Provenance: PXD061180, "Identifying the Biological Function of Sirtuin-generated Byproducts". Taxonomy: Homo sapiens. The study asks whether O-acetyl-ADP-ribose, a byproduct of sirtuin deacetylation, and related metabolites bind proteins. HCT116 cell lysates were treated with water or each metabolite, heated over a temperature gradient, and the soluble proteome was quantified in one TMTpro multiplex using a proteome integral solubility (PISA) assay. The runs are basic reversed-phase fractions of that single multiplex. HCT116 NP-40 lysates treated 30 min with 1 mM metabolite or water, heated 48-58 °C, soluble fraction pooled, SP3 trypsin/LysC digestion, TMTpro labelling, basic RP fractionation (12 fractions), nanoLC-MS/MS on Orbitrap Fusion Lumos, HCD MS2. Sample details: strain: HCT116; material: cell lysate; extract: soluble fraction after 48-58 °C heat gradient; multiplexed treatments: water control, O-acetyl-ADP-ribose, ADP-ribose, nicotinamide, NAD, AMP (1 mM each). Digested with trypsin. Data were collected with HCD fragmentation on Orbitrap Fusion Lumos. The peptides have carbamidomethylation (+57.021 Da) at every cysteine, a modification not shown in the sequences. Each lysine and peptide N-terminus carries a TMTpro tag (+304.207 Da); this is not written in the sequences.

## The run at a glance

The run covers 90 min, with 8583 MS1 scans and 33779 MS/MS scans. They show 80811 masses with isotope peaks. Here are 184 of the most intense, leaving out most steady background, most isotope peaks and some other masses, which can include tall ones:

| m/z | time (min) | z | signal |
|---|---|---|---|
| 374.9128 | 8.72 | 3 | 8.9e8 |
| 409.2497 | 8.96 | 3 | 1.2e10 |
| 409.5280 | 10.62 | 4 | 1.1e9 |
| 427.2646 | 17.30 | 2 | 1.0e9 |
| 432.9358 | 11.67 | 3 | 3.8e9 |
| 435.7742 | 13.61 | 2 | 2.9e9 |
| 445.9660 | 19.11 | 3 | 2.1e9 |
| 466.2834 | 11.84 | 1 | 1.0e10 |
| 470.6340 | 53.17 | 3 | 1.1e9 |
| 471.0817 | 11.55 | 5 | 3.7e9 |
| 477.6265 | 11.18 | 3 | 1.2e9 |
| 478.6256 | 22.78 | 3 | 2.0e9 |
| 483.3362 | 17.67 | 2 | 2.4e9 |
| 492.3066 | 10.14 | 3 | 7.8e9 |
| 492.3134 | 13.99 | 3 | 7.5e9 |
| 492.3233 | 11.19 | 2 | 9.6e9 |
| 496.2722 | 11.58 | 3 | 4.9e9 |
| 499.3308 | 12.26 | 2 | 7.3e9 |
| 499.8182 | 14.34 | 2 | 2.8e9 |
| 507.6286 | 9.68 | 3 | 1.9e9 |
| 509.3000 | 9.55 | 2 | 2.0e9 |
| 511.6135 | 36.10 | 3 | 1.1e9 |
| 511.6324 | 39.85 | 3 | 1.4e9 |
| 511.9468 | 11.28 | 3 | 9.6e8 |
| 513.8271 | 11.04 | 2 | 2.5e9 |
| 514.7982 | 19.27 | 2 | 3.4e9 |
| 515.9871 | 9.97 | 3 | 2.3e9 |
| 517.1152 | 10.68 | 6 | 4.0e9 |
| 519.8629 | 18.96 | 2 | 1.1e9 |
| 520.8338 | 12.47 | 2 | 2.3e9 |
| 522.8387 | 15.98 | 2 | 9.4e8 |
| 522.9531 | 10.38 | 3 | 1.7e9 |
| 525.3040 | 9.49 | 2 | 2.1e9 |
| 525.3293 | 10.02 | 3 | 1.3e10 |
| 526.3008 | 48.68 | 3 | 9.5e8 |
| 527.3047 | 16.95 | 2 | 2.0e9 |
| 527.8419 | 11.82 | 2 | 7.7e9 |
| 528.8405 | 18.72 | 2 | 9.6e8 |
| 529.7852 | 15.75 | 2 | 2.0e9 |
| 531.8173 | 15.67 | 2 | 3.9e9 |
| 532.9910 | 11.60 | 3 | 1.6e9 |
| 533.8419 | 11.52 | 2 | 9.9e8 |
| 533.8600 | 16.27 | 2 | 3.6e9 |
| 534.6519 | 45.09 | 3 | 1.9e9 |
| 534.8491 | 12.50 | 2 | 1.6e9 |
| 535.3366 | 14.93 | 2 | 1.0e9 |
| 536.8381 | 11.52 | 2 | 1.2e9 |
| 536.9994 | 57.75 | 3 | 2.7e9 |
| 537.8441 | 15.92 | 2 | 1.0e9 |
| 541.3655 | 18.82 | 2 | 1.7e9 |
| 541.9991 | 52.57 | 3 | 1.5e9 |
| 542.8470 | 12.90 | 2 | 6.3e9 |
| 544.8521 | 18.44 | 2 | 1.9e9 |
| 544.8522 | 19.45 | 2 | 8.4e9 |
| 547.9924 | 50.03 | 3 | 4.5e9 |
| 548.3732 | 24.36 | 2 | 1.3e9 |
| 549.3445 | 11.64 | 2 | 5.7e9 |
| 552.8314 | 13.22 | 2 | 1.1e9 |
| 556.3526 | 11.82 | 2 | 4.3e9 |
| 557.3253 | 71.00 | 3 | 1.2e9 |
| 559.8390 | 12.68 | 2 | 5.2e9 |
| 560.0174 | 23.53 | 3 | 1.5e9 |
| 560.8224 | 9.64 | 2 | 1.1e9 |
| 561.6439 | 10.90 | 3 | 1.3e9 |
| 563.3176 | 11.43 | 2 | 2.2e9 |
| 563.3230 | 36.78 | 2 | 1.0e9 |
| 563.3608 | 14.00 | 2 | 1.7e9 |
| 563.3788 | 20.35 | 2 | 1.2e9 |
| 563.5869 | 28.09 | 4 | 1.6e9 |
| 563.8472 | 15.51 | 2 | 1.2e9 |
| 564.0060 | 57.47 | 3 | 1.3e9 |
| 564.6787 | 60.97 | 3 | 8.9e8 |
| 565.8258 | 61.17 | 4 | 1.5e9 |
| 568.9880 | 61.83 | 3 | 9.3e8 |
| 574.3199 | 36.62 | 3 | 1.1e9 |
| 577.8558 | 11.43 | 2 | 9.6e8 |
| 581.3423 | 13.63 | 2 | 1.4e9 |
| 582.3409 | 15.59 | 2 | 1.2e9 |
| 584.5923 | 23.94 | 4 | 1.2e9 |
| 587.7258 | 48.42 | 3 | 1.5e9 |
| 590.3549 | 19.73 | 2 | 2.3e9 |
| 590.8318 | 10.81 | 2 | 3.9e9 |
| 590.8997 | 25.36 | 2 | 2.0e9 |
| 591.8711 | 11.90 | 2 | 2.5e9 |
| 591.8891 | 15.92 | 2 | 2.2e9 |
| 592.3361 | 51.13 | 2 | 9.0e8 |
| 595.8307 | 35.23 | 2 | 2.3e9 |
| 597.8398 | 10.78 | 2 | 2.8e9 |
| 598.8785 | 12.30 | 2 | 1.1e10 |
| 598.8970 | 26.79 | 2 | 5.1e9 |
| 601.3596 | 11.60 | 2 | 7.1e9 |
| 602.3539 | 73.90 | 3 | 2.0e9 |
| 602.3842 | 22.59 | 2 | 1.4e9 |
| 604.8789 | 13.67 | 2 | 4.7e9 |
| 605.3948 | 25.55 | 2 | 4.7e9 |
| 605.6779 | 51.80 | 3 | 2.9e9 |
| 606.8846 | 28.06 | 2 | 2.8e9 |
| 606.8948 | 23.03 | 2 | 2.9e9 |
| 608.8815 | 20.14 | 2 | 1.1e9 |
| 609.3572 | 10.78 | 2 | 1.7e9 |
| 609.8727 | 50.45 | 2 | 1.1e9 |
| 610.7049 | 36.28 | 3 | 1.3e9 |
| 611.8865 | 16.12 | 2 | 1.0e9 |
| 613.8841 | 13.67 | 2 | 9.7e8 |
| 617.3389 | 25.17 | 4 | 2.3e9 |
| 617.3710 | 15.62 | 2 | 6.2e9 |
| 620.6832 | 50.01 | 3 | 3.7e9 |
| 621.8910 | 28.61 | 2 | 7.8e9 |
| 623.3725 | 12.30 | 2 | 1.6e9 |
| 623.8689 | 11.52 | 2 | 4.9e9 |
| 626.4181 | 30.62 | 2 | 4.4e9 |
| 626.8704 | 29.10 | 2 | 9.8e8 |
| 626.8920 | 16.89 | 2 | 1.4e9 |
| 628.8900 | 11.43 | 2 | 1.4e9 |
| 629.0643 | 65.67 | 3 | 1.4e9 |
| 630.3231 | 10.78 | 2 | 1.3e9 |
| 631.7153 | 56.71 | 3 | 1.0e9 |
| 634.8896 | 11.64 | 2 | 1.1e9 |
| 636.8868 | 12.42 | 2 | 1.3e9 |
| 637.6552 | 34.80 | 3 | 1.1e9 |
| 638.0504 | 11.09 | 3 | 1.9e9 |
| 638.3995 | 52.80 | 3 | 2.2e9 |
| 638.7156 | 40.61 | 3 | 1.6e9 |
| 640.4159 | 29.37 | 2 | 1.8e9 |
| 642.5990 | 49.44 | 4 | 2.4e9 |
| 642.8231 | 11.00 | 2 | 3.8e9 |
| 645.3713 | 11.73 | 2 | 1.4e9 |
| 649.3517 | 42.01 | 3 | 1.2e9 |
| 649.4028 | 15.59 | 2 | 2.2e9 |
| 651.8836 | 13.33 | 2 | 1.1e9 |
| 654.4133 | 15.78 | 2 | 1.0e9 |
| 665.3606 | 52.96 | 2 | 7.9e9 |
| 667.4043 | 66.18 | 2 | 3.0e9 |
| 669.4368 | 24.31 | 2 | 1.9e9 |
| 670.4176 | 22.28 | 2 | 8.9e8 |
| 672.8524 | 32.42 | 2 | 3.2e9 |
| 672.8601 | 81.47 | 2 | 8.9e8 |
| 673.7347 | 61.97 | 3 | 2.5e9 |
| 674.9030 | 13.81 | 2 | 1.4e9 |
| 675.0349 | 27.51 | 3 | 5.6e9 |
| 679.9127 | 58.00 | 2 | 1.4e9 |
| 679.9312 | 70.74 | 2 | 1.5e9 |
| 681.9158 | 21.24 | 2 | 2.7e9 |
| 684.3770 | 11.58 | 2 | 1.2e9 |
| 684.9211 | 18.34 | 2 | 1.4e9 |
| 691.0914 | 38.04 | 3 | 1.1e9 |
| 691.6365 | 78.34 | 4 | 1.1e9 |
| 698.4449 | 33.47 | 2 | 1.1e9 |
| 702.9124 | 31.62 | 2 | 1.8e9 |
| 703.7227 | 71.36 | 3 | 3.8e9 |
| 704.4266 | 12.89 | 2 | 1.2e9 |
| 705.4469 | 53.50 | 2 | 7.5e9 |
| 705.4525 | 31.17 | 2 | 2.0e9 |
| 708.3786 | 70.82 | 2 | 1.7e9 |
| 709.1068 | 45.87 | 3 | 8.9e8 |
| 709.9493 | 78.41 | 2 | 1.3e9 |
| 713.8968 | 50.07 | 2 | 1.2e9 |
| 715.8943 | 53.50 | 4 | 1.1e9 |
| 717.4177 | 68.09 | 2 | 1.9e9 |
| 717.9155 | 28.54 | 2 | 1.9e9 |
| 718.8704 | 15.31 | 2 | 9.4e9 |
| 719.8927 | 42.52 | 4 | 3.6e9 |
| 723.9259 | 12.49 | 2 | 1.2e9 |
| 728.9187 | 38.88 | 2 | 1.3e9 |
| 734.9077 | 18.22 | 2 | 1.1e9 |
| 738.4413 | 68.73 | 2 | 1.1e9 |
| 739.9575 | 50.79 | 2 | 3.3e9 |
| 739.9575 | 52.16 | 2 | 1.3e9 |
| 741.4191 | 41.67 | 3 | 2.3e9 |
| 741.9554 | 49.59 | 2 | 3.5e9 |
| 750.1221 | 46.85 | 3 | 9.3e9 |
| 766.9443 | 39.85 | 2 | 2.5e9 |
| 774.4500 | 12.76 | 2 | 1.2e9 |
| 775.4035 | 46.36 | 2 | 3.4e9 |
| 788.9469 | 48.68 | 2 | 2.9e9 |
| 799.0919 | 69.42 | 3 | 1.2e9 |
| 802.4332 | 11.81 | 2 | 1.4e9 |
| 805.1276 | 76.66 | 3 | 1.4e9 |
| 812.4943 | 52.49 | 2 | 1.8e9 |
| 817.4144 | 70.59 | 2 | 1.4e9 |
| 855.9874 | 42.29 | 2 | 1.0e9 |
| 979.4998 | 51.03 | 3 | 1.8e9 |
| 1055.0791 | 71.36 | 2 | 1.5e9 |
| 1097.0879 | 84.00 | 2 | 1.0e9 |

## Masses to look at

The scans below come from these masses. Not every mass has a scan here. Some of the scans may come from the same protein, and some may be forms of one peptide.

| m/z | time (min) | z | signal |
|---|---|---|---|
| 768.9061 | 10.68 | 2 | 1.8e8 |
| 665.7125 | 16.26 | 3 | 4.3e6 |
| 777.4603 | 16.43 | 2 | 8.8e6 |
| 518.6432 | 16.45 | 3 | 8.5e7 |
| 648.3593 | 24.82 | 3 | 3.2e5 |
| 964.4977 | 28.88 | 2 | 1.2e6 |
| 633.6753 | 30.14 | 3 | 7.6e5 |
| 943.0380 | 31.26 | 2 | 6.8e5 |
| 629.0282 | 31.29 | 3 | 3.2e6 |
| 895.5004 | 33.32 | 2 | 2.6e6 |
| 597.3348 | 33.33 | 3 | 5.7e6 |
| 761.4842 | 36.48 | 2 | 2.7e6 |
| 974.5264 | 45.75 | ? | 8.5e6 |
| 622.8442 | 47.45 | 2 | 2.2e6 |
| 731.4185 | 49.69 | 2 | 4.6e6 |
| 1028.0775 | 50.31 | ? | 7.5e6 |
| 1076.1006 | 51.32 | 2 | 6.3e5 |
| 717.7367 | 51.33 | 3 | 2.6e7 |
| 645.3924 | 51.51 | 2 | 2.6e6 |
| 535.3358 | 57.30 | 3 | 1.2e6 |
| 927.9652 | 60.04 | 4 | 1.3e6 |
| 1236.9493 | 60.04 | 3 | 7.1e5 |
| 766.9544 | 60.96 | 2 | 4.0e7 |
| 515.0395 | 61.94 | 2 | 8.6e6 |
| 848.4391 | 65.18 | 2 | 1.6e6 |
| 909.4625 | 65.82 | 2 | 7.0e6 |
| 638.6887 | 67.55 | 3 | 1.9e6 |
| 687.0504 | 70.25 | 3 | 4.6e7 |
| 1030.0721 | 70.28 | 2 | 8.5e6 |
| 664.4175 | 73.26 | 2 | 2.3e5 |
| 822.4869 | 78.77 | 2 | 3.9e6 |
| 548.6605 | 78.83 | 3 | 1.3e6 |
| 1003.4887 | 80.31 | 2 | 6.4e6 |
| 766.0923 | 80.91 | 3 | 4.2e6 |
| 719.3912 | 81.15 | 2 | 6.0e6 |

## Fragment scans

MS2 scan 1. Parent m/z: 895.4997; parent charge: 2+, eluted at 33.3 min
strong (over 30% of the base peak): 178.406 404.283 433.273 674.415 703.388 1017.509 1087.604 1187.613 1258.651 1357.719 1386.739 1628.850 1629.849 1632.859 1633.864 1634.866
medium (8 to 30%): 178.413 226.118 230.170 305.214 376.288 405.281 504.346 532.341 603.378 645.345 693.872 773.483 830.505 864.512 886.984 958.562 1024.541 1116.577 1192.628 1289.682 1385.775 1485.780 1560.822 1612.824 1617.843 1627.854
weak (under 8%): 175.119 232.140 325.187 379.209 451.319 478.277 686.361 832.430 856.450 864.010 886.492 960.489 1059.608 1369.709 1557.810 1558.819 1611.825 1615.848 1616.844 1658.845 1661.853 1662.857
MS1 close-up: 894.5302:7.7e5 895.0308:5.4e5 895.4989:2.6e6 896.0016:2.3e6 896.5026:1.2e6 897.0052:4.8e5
Peak annotations: y1 at 175.119, y2 at 232.140, y3 at 379.209, y4 at 478.277, y6 at 703.388, y7 at 832.430, y8 at 960.489, y9 at 1017.509, y10 at 1116.577, y11 at 1187.613, y12 at 1258.651, y13 at 1357.719, b1 at 433.273, b2 at 532.341, b3 at 603.378, b4 at 674.415, b5 at 773.483, b6 at 830.505, b7 at 958.562, b8 at 1087.604, y6-NH3 at 686.361, a1 at 405.281, a2 at 504.346, a8 at 1059.608, prec-H2O++ at 886.492, prec-NH3++ at 886.984, internal-PQV at 325.187, whole tag at 305.214
Proposed sequence: QVAAVGQEPQVFGR
Confidence in the match: 0.99
Lower-ranked matches: none close
Source protein: Antigen peptide transporter 1 (TAP1, Q03518)

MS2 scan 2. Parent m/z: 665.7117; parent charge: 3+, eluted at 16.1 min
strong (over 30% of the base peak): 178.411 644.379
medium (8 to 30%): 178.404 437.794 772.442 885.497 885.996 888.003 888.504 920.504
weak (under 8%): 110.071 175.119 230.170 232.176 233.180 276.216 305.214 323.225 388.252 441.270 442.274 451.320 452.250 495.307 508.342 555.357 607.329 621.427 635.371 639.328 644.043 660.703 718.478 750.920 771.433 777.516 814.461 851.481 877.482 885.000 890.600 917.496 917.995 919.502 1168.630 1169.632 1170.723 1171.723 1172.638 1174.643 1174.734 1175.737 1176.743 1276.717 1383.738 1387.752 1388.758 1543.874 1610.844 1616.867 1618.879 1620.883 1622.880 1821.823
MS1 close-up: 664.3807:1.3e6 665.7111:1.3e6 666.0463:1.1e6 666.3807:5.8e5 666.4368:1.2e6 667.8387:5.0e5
Peak annotations: y1 at 451.320, y2 at 508.342, y3 at 621.427, y4 at 718.478, y5++ at 437.794, y6++ at 495.307, y9 at 1276.717, y12 at 1543.874, y12++ at 772.442, b1 at 452.250, b6 at 877.482, b9++ at 639.328, prec-CH4SO+++ at 644.379, whole tag at 305.214
Proposed sequence: M[Oxidation]PAVGTEDRPLGK
Confidence in the match: 0.90
Lower-ranked matches: none close
Source protein: Mediator of RNA polymerase II transcription subunit 13-like (MED13L, Q71F56)

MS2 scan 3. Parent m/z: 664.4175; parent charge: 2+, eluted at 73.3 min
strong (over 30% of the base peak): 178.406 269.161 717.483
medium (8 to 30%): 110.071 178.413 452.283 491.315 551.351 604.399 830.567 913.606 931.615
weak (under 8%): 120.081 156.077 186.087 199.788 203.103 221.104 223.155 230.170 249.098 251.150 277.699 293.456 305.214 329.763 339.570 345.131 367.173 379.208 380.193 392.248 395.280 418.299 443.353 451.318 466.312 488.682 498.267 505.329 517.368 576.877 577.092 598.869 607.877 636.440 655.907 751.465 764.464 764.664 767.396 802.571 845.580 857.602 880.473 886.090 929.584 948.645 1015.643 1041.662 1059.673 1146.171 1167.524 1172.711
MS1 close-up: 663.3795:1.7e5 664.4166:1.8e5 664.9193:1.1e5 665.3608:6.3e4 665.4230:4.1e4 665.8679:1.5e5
Peak annotations: y2 at 269.161, y4 at 498.267, b1 at 392.248, b2 at 491.315, b3 at 604.399, b4 at 717.483, b5 at 830.567, b6 at 931.615, b7 at 1059.673, b8++ at 598.869, y2-H2O at 251.150, y3-H2O at 379.208, y3-NH3 at 380.193, b6-H2O at 913.606, b7-H2O at 1041.662, a5 at 802.571, prec-NH3++ at 655.907, internal-TQH at 367.173, immonium H at 110.071, whole tag at 305.214
Proposed sequence: SVLLITQHL
Confidence in the match: 0.99
Lower-ranked matches: none close
Source protein: Antigen peptide transporter 1 (TAP1, Q03518)

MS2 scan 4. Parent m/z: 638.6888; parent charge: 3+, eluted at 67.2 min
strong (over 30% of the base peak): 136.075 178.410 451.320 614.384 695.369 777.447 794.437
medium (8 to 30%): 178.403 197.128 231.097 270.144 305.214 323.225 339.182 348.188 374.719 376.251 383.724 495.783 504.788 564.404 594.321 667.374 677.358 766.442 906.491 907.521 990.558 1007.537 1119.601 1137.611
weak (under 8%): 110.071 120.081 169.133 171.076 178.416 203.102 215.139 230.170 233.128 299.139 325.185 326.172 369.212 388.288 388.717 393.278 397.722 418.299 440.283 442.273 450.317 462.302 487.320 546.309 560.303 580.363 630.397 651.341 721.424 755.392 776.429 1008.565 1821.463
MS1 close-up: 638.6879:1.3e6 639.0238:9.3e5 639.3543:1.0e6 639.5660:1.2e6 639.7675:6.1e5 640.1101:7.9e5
Peak annotations: y1 at 451.320, y2 at 614.384, y3 at 777.447, y4 at 906.491, y5 at 1007.537, b1 at 376.251, b2 at 594.321, b3 at 695.369, b4 at 794.437, b5 at 907.521, b6 at 1008.565, b7 at 1137.611, b3-H2O at 677.358, b4-H2O at 776.429, b6-H2O at 990.558, b7-H2O at 1119.601, a3 at 667.374, a4 at 766.442, internal-LT-H2O at 197.128, internal-TE-CO at 203.102, internal-LT at 215.139, internal-TE at 231.097, immonium Y at 136.075, whole tag at 305.214
Proposed sequence: AW[Dioxidation]TVLTEYYK
Confidence in the match: 0.90
Lower-ranked matches: none close
Source protein: Bifunctional 3'-phosphoadenosine 5'-phosphosulfate synthase 1 (PAPSS1, O43252)

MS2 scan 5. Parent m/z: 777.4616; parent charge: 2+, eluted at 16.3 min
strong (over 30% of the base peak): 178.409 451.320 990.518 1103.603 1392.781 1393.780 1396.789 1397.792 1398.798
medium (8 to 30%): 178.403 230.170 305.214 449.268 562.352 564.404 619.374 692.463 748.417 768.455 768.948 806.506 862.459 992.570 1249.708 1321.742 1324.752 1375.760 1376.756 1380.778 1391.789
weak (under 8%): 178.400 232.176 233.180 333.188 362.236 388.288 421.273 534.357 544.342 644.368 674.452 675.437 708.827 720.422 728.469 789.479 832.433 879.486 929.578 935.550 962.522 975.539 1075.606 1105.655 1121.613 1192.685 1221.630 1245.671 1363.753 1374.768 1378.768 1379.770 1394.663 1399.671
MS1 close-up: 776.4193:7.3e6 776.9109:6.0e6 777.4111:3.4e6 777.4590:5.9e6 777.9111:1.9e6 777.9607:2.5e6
Peak annotations: y1 at 451.320, y2 at 564.404, y3 at 692.463, y4 at 806.506, y5 at 935.550, y6 at 992.570, y7 at 1105.655, y8 at 1192.685, b1 at 362.236, b2 at 449.268, b3 at 562.352, b4 at 619.374, b5 at 748.417, b6 at 862.459, b7 at 990.518, b8 at 1103.603, y3-H2O at 674.452, y3-NH3 at 675.437, y4-NH3 at 789.479, y6-NH3 at 975.539, b3-H2O at 544.342, a2 at 421.273, a3 at 534.357, a5 at 720.422, a7 at 962.522, a8 at 1075.606, prec-H2O++ at 768.455, prec-NH3++ at 768.948, whole tag at 305.214
Proposed sequence: GSIGENQIK
Confidence in the match: 0.99
Lower-ranked matches: none close
Source protein: Isoform 4 of Caldesmon (CALD1, Q05682-4)

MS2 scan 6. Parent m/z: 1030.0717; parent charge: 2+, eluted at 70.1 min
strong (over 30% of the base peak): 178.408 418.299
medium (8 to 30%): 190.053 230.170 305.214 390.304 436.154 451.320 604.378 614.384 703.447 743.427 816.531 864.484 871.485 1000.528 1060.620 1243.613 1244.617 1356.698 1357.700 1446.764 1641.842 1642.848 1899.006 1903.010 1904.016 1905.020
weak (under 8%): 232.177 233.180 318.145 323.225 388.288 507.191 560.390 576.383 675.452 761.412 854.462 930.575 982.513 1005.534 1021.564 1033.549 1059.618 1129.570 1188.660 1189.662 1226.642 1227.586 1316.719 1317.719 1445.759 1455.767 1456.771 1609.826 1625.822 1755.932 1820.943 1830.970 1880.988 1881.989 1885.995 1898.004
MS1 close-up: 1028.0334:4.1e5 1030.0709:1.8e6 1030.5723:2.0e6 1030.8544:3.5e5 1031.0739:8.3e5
Peak annotations: y1 at 451.320, y2 at 614.384, y3 at 743.427, y4 at 871.485, y5 at 1000.528, y6 at 1129.570, y7 at 1243.613, y8 at 1356.698, y9 at 1455.767, y10 at 1641.842, b1 at 418.299, b2 at 604.378, b3 at 703.447, b4 at 816.531, b5 at 930.575, b6 at 1059.618, b7 at 1188.660, b8 at 1316.719, b9 at 1445.759, y4-NH3 at 854.462, y5-H2O at 982.513, a1 at 390.304, a2 at 576.383, a3 at 675.452, prec-NH3++ at 1021.564, whole tag at 305.214, b7 13C at 1189.662, y7 13C at 1244.617, y8 13C at 1357.700, b9 13C at 1446.764, y9 13C at 1456.771
Proposed sequence: IWVLNEEQEYK
Confidence in the match: 0.99
Lower-ranked matches: none close
Source protein: Lysophospholipase D GDPD1 (GDPD1, Q8N9F7)

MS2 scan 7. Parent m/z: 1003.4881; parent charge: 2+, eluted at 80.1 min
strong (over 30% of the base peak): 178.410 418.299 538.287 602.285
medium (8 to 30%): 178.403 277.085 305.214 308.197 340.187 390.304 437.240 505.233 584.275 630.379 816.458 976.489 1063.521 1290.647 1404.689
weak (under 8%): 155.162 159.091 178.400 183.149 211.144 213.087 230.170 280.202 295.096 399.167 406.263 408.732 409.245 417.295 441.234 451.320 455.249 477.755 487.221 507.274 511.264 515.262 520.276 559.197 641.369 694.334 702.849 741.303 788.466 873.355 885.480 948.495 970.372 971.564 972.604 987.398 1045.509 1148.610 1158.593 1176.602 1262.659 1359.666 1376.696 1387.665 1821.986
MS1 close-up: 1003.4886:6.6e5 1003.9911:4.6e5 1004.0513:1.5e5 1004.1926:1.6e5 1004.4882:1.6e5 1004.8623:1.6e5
Peak annotations: y2 at 295.096, y4 at 505.233, y5 at 602.285, b1 at 418.299, b3 at 630.379, b4 at 816.458, b5 at 976.489, b6 at 1063.521, b7 at 1176.602, b8 at 1290.647, b9 at 1404.689, y2-H2O at 277.085, y4-CH4SO at 441.234, y4-H2O at 487.221, y5-CH4SO at 538.287, y5-H2O at 584.275, b6-H2O at 1045.509, b7-H2O at 1158.593, b9-NH3 at 1387.665, a1 at 390.304, a4 at 788.466, a5 at 948.495, a7 at 1148.610, a8 at 1262.659, a9 at 1376.696, internal-PL-CO at 183.149, internal-PL at 211.144, internal-PD at 213.087, internal-PPL at 308.197, internal-PLE at 340.187, internal-PDW at 399.167, internal-PPLE at 437.240, internal-PDWC at 559.197, immonium W at 159.091, whole tag at 305.214
Proposed sequence: IPDWCSLNNPPLEM[Oxidation]
Confidence in the match: 0.99
Lower-ranked matches: none close
Source protein: Actin-related protein 10 (ACTR10, Q9NZ32)

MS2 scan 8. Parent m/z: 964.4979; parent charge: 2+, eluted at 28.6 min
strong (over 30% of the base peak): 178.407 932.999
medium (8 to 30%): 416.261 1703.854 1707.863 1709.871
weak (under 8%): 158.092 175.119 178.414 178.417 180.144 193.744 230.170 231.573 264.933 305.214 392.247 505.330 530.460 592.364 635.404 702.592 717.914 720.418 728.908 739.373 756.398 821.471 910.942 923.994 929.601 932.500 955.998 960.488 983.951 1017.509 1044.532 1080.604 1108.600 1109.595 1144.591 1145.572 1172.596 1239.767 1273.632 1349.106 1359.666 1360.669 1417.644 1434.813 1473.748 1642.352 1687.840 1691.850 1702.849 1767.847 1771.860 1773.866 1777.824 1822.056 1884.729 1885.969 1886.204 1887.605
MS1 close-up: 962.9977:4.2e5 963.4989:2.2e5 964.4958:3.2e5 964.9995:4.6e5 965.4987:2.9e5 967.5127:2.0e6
Peak annotations: y1 at 175.119, y3 at 416.261, y6 at 756.398, y8 at 960.488, b1 at 392.247, b2 at 505.330, b3 at 592.364, b4 at 720.418, b5 at 821.471, b8 at 1172.596, y1-NH3 at 158.092, y6-NH3 at 739.373, y12-CH4SO at 1359.666, b8-CH4SO at 1108.600, a8 at 1144.591, prec-CH4SO++ at 932.500, whole tag at 305.214, b8-CH4SO 13C at 1109.595
Proposed sequence: SLSQTM[Oxidation]GFPQDQIR
Confidence in the match: 0.90
Lower-ranked matches: none close
Source protein: Ubiquitin carboxyl-terminal hydrolase 7 (USP7, Q93009)

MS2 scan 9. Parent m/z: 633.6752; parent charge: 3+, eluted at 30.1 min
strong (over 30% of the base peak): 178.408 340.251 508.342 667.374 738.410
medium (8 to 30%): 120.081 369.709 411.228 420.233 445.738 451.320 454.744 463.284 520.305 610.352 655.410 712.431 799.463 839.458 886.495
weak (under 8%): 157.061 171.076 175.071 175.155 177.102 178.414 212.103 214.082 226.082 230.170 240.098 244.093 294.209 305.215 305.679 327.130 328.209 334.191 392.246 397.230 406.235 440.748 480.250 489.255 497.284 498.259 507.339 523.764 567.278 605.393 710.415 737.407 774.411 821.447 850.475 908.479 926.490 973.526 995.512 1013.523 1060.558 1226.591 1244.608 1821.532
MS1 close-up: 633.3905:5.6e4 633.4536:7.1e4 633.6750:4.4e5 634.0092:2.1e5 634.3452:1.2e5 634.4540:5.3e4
Peak annotations: y1 at 451.320, y2 at 508.342, y3 at 655.410, y3++ at 328.209, y4 at 712.431, y5 at 799.463, y6 at 886.495, y7 at 973.526, y8 at 1060.558, b1 at 392.246, b2 at 463.284, b3 at 610.352, b4 at 667.374, b5 at 738.410, b6 at 839.458, b7 at 926.490, b8 at 1013.523, b11 at 1244.608, b6-H2O at 821.447, b7-H2O at 908.479, b8-H2O at 995.512, b11-H2O at 1226.591, a5 at 710.415, internal-SS-H2O at 157.061, internal-SS at 175.071, immonium F at 120.081, whole tag at 305.215
Proposed sequence: SAFGATSSSSGFGK
Confidence in the match: 0.99
Lower-ranked matches: none close
Source protein: ATP-dependent RNA helicase DDX42 (DDX42, Q86XP3)

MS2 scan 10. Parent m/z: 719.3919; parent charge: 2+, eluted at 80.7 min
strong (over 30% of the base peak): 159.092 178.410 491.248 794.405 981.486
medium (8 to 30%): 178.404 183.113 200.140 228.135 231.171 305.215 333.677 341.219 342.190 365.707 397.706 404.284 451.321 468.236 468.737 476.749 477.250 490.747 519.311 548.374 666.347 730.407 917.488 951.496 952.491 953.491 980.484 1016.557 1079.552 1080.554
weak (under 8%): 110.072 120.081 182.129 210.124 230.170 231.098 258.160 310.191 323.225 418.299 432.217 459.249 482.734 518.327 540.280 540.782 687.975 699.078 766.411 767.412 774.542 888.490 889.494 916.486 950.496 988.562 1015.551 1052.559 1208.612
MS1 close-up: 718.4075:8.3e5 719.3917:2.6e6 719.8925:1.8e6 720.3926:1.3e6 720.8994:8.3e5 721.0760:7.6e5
Peak annotations: y2 at 231.171, b1 at 404.284, b2 at 519.311, b3 at 666.347, b4 at 794.405, b5 at 980.484, b6 at 1079.552, y3-H2O at 341.219, b4-CH4SO at 730.407, b5-CH4SO at 916.486, b6-CH4SO at 1015.551, a4 at 766.411, a5 at 952.491, immonium W at 159.092, whole tag at 305.215, a5 13C at 953.491
Proposed sequence: VDM[Oxidation]QWVQVL
Confidence in the match: 0.99
Lower-ranked matches: none close
Source protein: Bifunctional 3'-phosphoadenosine 5'-phosphosulfate synthase 1 (PAPSS1, O43252)

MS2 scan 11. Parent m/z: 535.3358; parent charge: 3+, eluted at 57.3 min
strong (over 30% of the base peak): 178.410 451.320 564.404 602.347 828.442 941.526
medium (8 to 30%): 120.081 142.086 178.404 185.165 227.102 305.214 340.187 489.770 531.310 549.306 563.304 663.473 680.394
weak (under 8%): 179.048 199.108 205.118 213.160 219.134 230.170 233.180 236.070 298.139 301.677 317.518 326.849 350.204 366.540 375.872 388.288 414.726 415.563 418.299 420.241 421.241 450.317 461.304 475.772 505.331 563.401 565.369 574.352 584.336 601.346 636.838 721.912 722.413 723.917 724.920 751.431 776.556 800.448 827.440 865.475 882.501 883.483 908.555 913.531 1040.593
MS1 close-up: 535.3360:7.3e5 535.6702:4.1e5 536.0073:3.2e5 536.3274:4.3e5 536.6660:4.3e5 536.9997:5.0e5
Peak annotations: y1 at 451.320, y2 at 564.404, y3 at 663.473, y4 at 776.556, b2 at 531.310, b3 at 602.347, b5 at 828.442, b6 at 941.526, b7 at 1040.593, b3-H2O at 584.336, a3 at 574.352, a5 at 800.448, a6 at 913.531, internal-LV-CO at 185.165, internal-PE-CO at 199.108, internal-LV at 213.160, internal-PE at 227.102, internal-EAP at 298.139, internal-PEL at 340.187, whole tag at 305.214
Proposed sequence: PEAPELVLK
Confidence in the match: 0.99
Lower-ranked matches: none close
Source protein: Bifunctional 3'-phosphoadenosine 5'-phosphosulfate synthase 1 (PAPSS1, O43252)

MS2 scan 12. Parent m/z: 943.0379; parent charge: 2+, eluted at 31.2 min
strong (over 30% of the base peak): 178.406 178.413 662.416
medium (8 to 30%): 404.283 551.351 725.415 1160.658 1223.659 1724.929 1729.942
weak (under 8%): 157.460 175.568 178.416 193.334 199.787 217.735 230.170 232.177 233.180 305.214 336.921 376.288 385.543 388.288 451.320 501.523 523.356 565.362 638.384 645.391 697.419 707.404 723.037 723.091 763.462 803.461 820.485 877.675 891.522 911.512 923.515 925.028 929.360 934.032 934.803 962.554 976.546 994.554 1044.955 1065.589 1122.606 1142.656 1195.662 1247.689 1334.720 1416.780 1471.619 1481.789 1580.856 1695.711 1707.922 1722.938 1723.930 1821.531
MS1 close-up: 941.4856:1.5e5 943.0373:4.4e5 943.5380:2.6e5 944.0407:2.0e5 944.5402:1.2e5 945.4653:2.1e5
Peak annotations: y1 at 451.320, y2 at 565.362, y3 at 662.416, y4 at 763.462, y5 at 820.485, y6 at 891.522, y7 at 962.554, y9 at 1160.658, y10 at 1247.689, y11 at 1334.720, y12 at 1481.789, b1 at 404.283, b2 at 551.351, b3 at 638.384, b4 at 725.415, b6 at 923.515, b7 at 994.554, b8 at 1065.589, b9 at 1122.606, b10 at 1223.659, y3-NH3 at 645.391, y5-NH3 at 803.461, y9-H2O at 1142.656, b4-H2O at 707.404, b7-H2O at 976.546, a1 at 376.288, a2 at 523.356, a4 at 697.419, a10 at 1195.662, prec-H2O++ at 934.032, whole tag at 305.214
Proposed sequence: VFSSPTAAGTPNK
Confidence in the match: 0.99
Lower-ranked matches: none close
Source protein: Isoform 4 of Caldesmon (CALD1, Q05682-4) (or a close relative)

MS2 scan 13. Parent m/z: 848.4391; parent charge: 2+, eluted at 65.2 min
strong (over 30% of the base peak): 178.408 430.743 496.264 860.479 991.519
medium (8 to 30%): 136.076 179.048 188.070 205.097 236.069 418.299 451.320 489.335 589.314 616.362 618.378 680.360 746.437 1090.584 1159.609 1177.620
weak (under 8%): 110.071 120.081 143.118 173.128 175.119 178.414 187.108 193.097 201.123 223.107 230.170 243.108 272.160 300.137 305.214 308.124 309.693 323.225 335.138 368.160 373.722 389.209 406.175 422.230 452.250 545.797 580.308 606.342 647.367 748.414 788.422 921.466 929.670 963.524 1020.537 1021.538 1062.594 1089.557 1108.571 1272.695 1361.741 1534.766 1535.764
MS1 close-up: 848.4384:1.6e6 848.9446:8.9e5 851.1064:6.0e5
Peak annotations: -
Proposed sequence: no reliable match

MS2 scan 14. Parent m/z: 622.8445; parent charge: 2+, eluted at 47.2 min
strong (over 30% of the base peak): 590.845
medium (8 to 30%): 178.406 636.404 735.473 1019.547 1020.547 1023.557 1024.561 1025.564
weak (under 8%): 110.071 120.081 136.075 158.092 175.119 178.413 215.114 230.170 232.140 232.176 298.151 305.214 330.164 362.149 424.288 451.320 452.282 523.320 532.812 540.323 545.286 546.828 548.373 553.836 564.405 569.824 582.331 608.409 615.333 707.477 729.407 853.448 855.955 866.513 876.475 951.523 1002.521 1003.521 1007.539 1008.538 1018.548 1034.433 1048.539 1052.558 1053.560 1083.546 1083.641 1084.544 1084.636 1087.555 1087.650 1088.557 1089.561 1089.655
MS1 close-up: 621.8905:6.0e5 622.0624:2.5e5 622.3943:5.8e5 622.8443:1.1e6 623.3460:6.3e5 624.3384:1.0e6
Peak annotations: y1 at 175.119, y2 at 232.140, b1 at 452.282, b2 at 523.320, b3 at 636.404, b4 at 735.473, b5 at 866.513, y1-NH3 at 158.092, y2-NH3 at 215.114, y3-NH3 at 362.149, y5-CH4SO at 545.286, y7-CH4SO at 729.407, b7-H2O at 1052.558, a1 at 424.288, a3 at 608.409, a4 at 707.477, prec-CH4SO++ at 590.845, immonium F at 120.081, whole tag at 305.214
Proposed sequence: FAIVMM[Oxidation]GR
Confidence in the match: 0.90
Lower-ranked matches: none close
Source protein: Ubiquitin carboxyl-terminal hydrolase 7 (USP7, Q93009)

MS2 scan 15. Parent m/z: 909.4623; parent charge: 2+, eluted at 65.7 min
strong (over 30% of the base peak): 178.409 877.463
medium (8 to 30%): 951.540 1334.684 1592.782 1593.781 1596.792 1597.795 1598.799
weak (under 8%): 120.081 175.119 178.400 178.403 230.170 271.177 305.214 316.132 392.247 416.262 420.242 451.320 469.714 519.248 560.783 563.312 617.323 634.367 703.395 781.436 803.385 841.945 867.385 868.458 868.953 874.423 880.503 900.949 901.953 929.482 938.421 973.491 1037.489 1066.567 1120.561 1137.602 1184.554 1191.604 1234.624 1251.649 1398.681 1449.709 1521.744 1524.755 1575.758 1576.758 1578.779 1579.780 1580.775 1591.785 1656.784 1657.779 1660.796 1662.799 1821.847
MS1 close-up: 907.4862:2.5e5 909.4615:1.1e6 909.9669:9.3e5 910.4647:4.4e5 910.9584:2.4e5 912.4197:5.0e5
Peak annotations: y1 at 175.119, y3 at 416.262, y5 at 634.367, y6 at 781.436, y7 at 880.503, y8 at 951.540, y9 at 1066.567, y10 at 1137.602, y11 at 1251.649, y12 at 1398.681, b1 at 420.242, b5 at 867.385, b6 at 938.421, b7 at 1037.489, b8 at 1184.554, y2-NH3 at 271.177, y11-NH3 at 1234.624, y11-H2O++ at 617.323, y12-CH4SO at 1334.684, b5-CH4SO at 803.385, b6-CH4SO at 874.423, b7-CH4SO at 973.491, b8-CH4SO at 1120.561, a1 at 392.247, prec-CH4SO++ at 877.463, prec-NH3++ at 900.949, immonium F at 120.081, whole tag at 305.214
Proposed sequence: DM[Oxidation]NADAVFAFQLR
Confidence in the match: 0.99
Lower-ranked matches: none close
Source protein: Bifunctional 3'-phosphoadenosine 5'-phosphosulfate synthase 1 (PAPSS1, O43252)

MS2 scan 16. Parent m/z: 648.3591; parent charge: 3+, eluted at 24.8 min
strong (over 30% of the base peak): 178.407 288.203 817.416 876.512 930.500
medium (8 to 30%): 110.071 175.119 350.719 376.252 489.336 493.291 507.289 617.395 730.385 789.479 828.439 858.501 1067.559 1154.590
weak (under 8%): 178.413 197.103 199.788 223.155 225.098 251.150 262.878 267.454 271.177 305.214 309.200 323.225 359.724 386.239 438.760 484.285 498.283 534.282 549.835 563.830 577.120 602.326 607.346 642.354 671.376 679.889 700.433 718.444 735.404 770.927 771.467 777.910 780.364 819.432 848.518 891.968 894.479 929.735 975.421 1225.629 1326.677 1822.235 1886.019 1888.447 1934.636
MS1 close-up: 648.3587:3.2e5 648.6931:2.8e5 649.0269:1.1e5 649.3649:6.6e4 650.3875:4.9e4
Peak annotations: y1 at 175.119, y2 at 288.203, y5 at 602.326, y6 at 730.385, y7 at 817.416, y8 at 930.500, y9 at 1067.559, y9++ at 534.282, y10 at 1154.590, y11 at 1225.629, y12 at 1326.677, b1 at 376.252, b2 at 489.336, b3 at 617.395, b4 at 718.444, b5 at 789.479, b6 at 876.512, b7++ at 507.289, b8++ at 563.830, b9++ at 607.346, b10++ at 671.376, b11++ at 735.404, b12++ at 770.927, b13++ at 828.439, y2-NH3 at 271.177, b4-H2O at 700.433, b5-H2O at 771.467, b6-H2O at 858.501, b7-H2O++ at 498.283, b13-H2O++ at 819.432, a6 at 848.518, prec-H2O+++ at 642.354, internal-SH-CO at 197.103, internal-HL-CO at 223.155, internal-SH at 225.098, internal-HL at 251.150, immonium H at 110.071, whole tag at 305.214
Proposed sequence: ALQTASHLSQQADLR
Confidence in the match: 0.99
Lower-ranked matches: none close
Source protein: Dolichyl-diphosphooligosaccharide--protein glycosyltransferase subunit 2 (RPN2, P04844)

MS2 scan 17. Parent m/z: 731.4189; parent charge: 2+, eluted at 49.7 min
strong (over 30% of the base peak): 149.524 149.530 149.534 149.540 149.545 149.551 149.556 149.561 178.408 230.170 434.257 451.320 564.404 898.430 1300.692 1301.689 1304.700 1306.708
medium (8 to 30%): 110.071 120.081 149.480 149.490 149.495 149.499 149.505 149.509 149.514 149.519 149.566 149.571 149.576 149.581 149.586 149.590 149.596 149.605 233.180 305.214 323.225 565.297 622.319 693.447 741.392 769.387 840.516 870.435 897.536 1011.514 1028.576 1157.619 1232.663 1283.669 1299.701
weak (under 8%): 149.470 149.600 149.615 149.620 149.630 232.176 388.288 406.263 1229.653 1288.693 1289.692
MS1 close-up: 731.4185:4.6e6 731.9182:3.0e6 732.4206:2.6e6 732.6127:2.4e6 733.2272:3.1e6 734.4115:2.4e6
Peak annotations: y1 at 451.320, y2 at 564.404, y3 at 693.447, y4 at 840.516, y5 at 897.536, y6 at 1028.576, b1 at 434.257, b2 at 565.297, b3 at 622.319, b4 at 769.387, b5 at 898.430, b6 at 1011.514, a1 at 406.263, a4 at 741.392, a5 at 870.435, immonium F at 120.081, whole tag at 305.214
Proposed sequence: EMGFELK
Confidence in the match: 0.99
Lower-ranked matches: none close
Source protein: Ubiquitin-associated protein 1 (UBAP1, Q9NZ09)

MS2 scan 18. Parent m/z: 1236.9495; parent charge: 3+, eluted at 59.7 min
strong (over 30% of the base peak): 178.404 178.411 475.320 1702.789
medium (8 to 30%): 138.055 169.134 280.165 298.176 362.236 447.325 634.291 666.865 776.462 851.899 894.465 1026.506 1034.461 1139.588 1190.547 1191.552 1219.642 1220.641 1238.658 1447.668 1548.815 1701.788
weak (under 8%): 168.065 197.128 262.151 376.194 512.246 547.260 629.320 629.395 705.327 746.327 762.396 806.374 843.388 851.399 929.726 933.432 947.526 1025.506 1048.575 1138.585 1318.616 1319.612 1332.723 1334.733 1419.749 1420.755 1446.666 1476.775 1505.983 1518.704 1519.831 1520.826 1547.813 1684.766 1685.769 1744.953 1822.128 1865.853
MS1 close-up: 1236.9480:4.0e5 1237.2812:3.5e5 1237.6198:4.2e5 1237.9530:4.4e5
Peak annotations: y2 at 262.151, y3 at 376.194, y5 at 547.260, y6 at 634.291, y7 at 705.327, y8 at 806.374, y10 at 1034.461, y12 at 1190.547, y13 at 1318.616, y15 at 1446.666, y18 at 1701.788, y18++ at 851.399, b1 at 362.236, b2 at 475.320, b4 at 629.395, b5 at 776.462, b7 at 947.526, b8 at 1048.575, b10 at 1219.642, b11 at 1332.723, b12 at 1419.749, b13 at 1476.775, b14 at 1547.813, y18-NH3 at 1684.766, a2 at 447.325, internal-PVT-H2O at 280.165, internal-PVT at 298.176, internal-PSAGAQ at 512.246, y18++ 13C at 851.899, y12 13C at 1191.552, b10 13C at 1220.641, b12 13C at 1420.755, y15 13C at 1447.668, y18-NH3 13C at 1685.769, y18 13C at 1702.789
Proposed sequence: GIPGFGNTGNISGAPVTYPSAGAQGVNNTASGNNSR
Confidence in the match: 0.99
Lower-ranked matches: none close
Source protein: ATP-dependent RNA helicase DDX42 (DDX42, Q86XP3)

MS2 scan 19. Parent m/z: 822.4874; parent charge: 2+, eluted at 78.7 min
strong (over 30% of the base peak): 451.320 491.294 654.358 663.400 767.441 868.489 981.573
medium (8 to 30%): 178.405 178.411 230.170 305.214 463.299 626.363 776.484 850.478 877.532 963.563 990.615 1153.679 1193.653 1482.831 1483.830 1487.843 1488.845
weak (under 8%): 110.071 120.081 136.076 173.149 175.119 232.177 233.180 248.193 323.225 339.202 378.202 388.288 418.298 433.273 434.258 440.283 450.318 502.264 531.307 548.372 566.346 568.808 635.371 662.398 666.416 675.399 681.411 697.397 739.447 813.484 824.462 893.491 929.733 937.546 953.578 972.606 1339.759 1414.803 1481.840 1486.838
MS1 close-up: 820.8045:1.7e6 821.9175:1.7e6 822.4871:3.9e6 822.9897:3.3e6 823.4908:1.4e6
Peak annotations: y1 at 451.320, y2 at 566.346, y3 at 663.400, y4 at 776.484, y5 at 877.532, y6 at 990.615, y7 at 1153.679, b1 at 491.294, b2 at 654.358, b3 at 767.441, b4 at 868.489, b5 at 981.573, b7 at 1193.653, y6-H2O at 972.606, b4-H2O at 850.478, b5-H2O at 963.563, a1 at 463.299, a2 at 626.363, a3 at 739.447, a5 at 953.578, prec-H2O++ at 813.484, internal-YIT at 378.202, immonium Y at 136.076, whole tag at 305.214
Proposed sequence: WYITLPDK
Confidence in the match: 0.99
Lower-ranked matches: none close
Source protein: AP-1 complex subunit sigma-3 (AP1S3, Q96PC3)

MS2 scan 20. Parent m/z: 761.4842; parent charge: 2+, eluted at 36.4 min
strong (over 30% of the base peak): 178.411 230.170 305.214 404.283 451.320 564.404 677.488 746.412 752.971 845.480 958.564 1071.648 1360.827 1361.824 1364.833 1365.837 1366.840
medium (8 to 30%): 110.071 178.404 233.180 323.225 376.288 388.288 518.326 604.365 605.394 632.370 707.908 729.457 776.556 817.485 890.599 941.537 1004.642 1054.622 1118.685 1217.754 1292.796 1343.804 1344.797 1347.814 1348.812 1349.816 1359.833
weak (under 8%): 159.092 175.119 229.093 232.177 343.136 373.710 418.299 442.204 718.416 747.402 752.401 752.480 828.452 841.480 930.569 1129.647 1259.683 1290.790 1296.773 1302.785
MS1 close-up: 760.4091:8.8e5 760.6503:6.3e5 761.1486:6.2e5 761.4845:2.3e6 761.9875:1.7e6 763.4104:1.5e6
Peak annotations: y1 at 451.320, y2 at 564.404, y3 at 677.488, y4 at 776.556, y5 at 890.599, y6 at 1004.642, y7 at 1118.685, b1 at 404.283, b2 at 518.326, b3 at 632.370, b4 at 746.412, b5 at 845.480, b6 at 958.564, b7 at 1071.648, b5-NH3 at 828.452, b6-NH3 at 941.537, b7-NH3 at 1054.622, a1 at 376.288, a4 at 718.416, a5 at 817.485, a6 at 930.569, prec-H2O++ at 752.480, prec-NH3++ at 752.971, internal-NN at 229.093, internal-NNN at 343.136, internal-NNNV at 442.204, whole tag at 305.214
Proposed sequence: VNNNVLIK
Confidence in the match: 0.99
Lower-ranked matches: none close
Source protein: Lysophospholipase D GDPD1 (GDPD1, Q8N9F7)

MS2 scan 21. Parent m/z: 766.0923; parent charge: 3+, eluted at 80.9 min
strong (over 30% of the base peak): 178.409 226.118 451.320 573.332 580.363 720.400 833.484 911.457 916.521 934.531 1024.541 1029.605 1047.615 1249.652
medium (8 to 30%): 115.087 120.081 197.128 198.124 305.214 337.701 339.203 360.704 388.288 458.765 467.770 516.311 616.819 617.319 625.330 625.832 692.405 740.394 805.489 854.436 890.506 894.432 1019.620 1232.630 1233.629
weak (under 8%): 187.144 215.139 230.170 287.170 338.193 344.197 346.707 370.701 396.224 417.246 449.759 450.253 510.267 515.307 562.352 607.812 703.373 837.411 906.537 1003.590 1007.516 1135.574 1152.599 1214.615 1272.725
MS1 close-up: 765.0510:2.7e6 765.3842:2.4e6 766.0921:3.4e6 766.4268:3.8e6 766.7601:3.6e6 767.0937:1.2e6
Peak annotations: y1 at 451.320, y2 at 580.363, y3 at 740.394, y3++ at 370.701, y4 at 854.436, y5 at 911.457, y6 at 1024.541, y7 at 1152.599, y8 at 1249.652, y8++ at 625.330, b2 at 516.311, b3 at 573.332, b4 at 720.400, b5 at 833.484, b6 at 934.531, b7 at 1047.615, b9 at 1272.725, y2-H2O at 562.352, y4-NH3 at 837.411, y5-NH3 at 894.432, y6-NH3 at 1007.516, y7-NH3 at 1135.574, y8-NH3 at 1232.630, y8-NH3++ at 616.819, b4-NH3 at 703.373, b6-H2O at 916.521, b7-H2O at 1029.605, a4 at 692.405, a5 at 805.489, a6 at 906.537, a7 at 1019.620, internal-IT-CO at 187.144, internal-IT-H2O at 197.128, internal-PQ-CO at 198.124, internal-IT at 215.139, internal-PQ at 226.118, internal-LPQ at 339.203, internal-PQLG at 396.224, internal-PQLGN at 510.267, immonium F at 120.081, whole tag at 305.214, y8-NH3++ 13C at 617.319, y8++ 13C at 625.832, y8-NH3 13C at 1233.629
Proposed sequence: PNGFITLPQLGNCEK
Confidence in the match: 0.99
Lower-ranked matches: none close
Source protein: Ubiquitin-associated protein 1 (UBAP1, Q9NZ09)

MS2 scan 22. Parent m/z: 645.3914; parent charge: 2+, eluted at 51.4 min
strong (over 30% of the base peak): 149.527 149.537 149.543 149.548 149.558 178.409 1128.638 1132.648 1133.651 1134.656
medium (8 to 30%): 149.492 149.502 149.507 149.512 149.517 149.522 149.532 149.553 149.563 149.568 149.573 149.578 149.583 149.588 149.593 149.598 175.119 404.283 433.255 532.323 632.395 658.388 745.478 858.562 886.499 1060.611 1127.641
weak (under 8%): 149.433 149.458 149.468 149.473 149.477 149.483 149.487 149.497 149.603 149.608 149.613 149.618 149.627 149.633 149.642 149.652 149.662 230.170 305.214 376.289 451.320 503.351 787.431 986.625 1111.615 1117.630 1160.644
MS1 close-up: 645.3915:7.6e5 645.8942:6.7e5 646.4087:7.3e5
Peak annotations: y1 at 175.119, y5 at 658.388, y6 at 787.431, y7 at 886.499, b1 at 404.283, b2 at 503.351, b3 at 632.395, b4 at 745.478, b5 at 858.562, b6 at 986.625, a1 at 376.289, whole tag at 305.214
Proposed sequence: VVELLQER
Confidence in the match: 0.90
Lower-ranked matches: none close
Source protein: Bifunctional 3'-phosphoadenosine 5'-phosphosulfate synthase 1 (PAPSS1, O43252)

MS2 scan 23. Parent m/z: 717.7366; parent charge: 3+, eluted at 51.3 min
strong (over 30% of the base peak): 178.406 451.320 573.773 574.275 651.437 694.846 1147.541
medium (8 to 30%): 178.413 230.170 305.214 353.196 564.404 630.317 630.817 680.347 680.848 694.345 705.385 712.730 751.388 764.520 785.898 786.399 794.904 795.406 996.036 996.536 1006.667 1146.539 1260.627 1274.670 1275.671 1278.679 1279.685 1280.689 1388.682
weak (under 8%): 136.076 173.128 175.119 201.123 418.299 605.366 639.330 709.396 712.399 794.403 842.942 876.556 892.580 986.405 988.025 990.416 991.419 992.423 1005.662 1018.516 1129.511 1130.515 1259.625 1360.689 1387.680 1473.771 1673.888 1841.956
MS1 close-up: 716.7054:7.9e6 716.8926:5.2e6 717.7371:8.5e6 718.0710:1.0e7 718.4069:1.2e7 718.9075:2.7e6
Peak annotations: y1 at 451.320, y2 at 564.404, y3 at 651.437, y4 at 764.520, y5 at 892.580, y6 at 1005.662, b3 at 705.385, b3++ at 353.196, b6 at 1146.539, b6++ at 573.773, b7 at 1259.625, b7++ at 630.317, b8 at 1387.680, b8++ at 694.345, b10++ at 794.403, b6-NH3 at 1129.511, immonium Y at 136.076, whole tag at 305.214, b6++ 13C at 574.275, b6-NH3 13C at 1130.515
Proposed sequence: REDYYDIQLSIK
Confidence in the match: 0.99
Lower-ranked matches: none close
Source protein: Ubiquitin carboxyl-terminal hydrolase 7 (USP7, Q93009)

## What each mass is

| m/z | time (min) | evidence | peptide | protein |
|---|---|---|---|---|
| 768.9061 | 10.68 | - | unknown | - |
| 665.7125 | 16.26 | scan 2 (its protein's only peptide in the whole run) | M[Oxidation]PAVGTEDRPLGK | MED13L (rests on one peptide) |
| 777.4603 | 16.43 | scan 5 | GSIGENQIK | CALD1 |
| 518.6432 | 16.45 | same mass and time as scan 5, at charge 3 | GSIGENQIK | CALD1 |
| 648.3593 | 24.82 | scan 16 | ALQTASHLSQQADLR | RPN2 |
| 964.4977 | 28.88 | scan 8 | SLSQTM[Oxidation]GFPQDQIR | USP7 |
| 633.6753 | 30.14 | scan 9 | SAFGATSSSSGFGK | DDX42 |
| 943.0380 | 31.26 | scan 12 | VFSSPTAAGTPNK | CALD1 (or a close relative) |
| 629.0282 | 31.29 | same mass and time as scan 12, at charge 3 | VFSSPTAAGTPNK | CALD1 (or a close relative) |
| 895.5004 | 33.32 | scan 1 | QVAAVGQEPQVFGR | TAP1 |
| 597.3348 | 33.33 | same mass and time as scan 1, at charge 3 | QVAAVGQEPQVFGR | TAP1 |
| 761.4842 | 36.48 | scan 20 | VNNNVLIK | GDPD1 |
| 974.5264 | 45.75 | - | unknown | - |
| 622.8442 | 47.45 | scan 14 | FAIVMM[Oxidation]GR | USP7 |
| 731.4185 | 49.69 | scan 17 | EMGFELK | UBAP1 |
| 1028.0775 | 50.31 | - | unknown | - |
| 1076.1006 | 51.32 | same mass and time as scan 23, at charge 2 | REDYYDIQLSIK | USP7 |
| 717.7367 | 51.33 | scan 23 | REDYYDIQLSIK | USP7 |
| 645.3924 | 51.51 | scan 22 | VVELLQER | PAPSS1 |
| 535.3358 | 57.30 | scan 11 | PEAPELVLK | PAPSS1 |
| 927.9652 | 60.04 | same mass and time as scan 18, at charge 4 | GIPGFGNTGNISGAPVTYPSAGAQGVNNTASGNNSR | DDX42 |
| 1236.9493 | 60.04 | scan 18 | GIPGFGNTGNISGAPVTYPSAGAQGVNNTASGNNSR | DDX42 |
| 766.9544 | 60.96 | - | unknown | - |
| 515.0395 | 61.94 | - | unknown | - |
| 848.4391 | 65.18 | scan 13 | unknown | - |
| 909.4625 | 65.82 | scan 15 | DM[Oxidation]NADAVFAFQLR | PAPSS1 |
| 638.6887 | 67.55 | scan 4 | AW[Dioxidation]TVLTEYYK | PAPSS1 |
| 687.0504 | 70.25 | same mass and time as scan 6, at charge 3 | IWVLNEEQEYK | GDPD1 |
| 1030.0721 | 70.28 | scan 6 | IWVLNEEQEYK | GDPD1 |
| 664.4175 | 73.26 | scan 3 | SVLLITQHL | TAP1 |
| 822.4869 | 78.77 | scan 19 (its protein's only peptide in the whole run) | WYITLPDK | AP1S3 (rests on one peptide) |
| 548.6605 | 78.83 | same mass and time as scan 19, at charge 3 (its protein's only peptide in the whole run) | WYITLPDK | AP1S3 (rests on one peptide) |
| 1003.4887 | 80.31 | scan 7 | IPDWCSLNNPPLEM[Oxidation] | ACTR10 |
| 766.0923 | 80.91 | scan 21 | PNGFITLPQLGNCEK | UBAP1 |
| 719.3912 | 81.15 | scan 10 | VDM[Oxidation]QWVQVL | PAPSS1 |

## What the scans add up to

- Scans 1 and 3: 2 peptides of Antigen peptide transporter 1 (TAP1, Q03518). These scans cover residues 580-593 and 695-703 of its 748 residues.
- Scans 4, 10, 11, 15 and 22: 5 peptides of Bifunctional 3'-phosphoadenosine 5'-phosphosulfate synthase 1 (PAPSS1, O43252). These scans cover residues 195-203, 216-223, 262-270, 409-421 and 610-619 of its 624 residues.
- Scans 5 and 12: 2 peptides of Isoform 4 of Caldesmon (CALD1, Q05682-4). These scans cover residues 201-209 and 466-478 of its 538 residues. 1 of the peptides could also come from a close relative.
- Scans 6 and 20: 2 peptides of Lysophospholipase D GDPD1 (GDPD1, Q8N9F7). These scans cover residues 154-161 and 277-287 of its 314 residues.
- Scans 8, 14 and 23: 3 peptides of Ubiquitin carboxyl-terminal hydrolase 7 (USP7, Q93009). These scans cover residues 344-355, 608-621 and 1040-1047 of its 1102 residues.
- Scans 9 and 18: 2 peptides of ATP-dependent RNA helicase DDX42 (DDX42, Q86XP3). These scans cover residues 37-50 and 762-797 of its 938 residues.
- Scans 17 and 21: 2 peptides of Ubiquitin-associated protein 1 (UBAP1, Q9NZ09). These scans cover residues 231-245 and 469-475 of its 502 residues.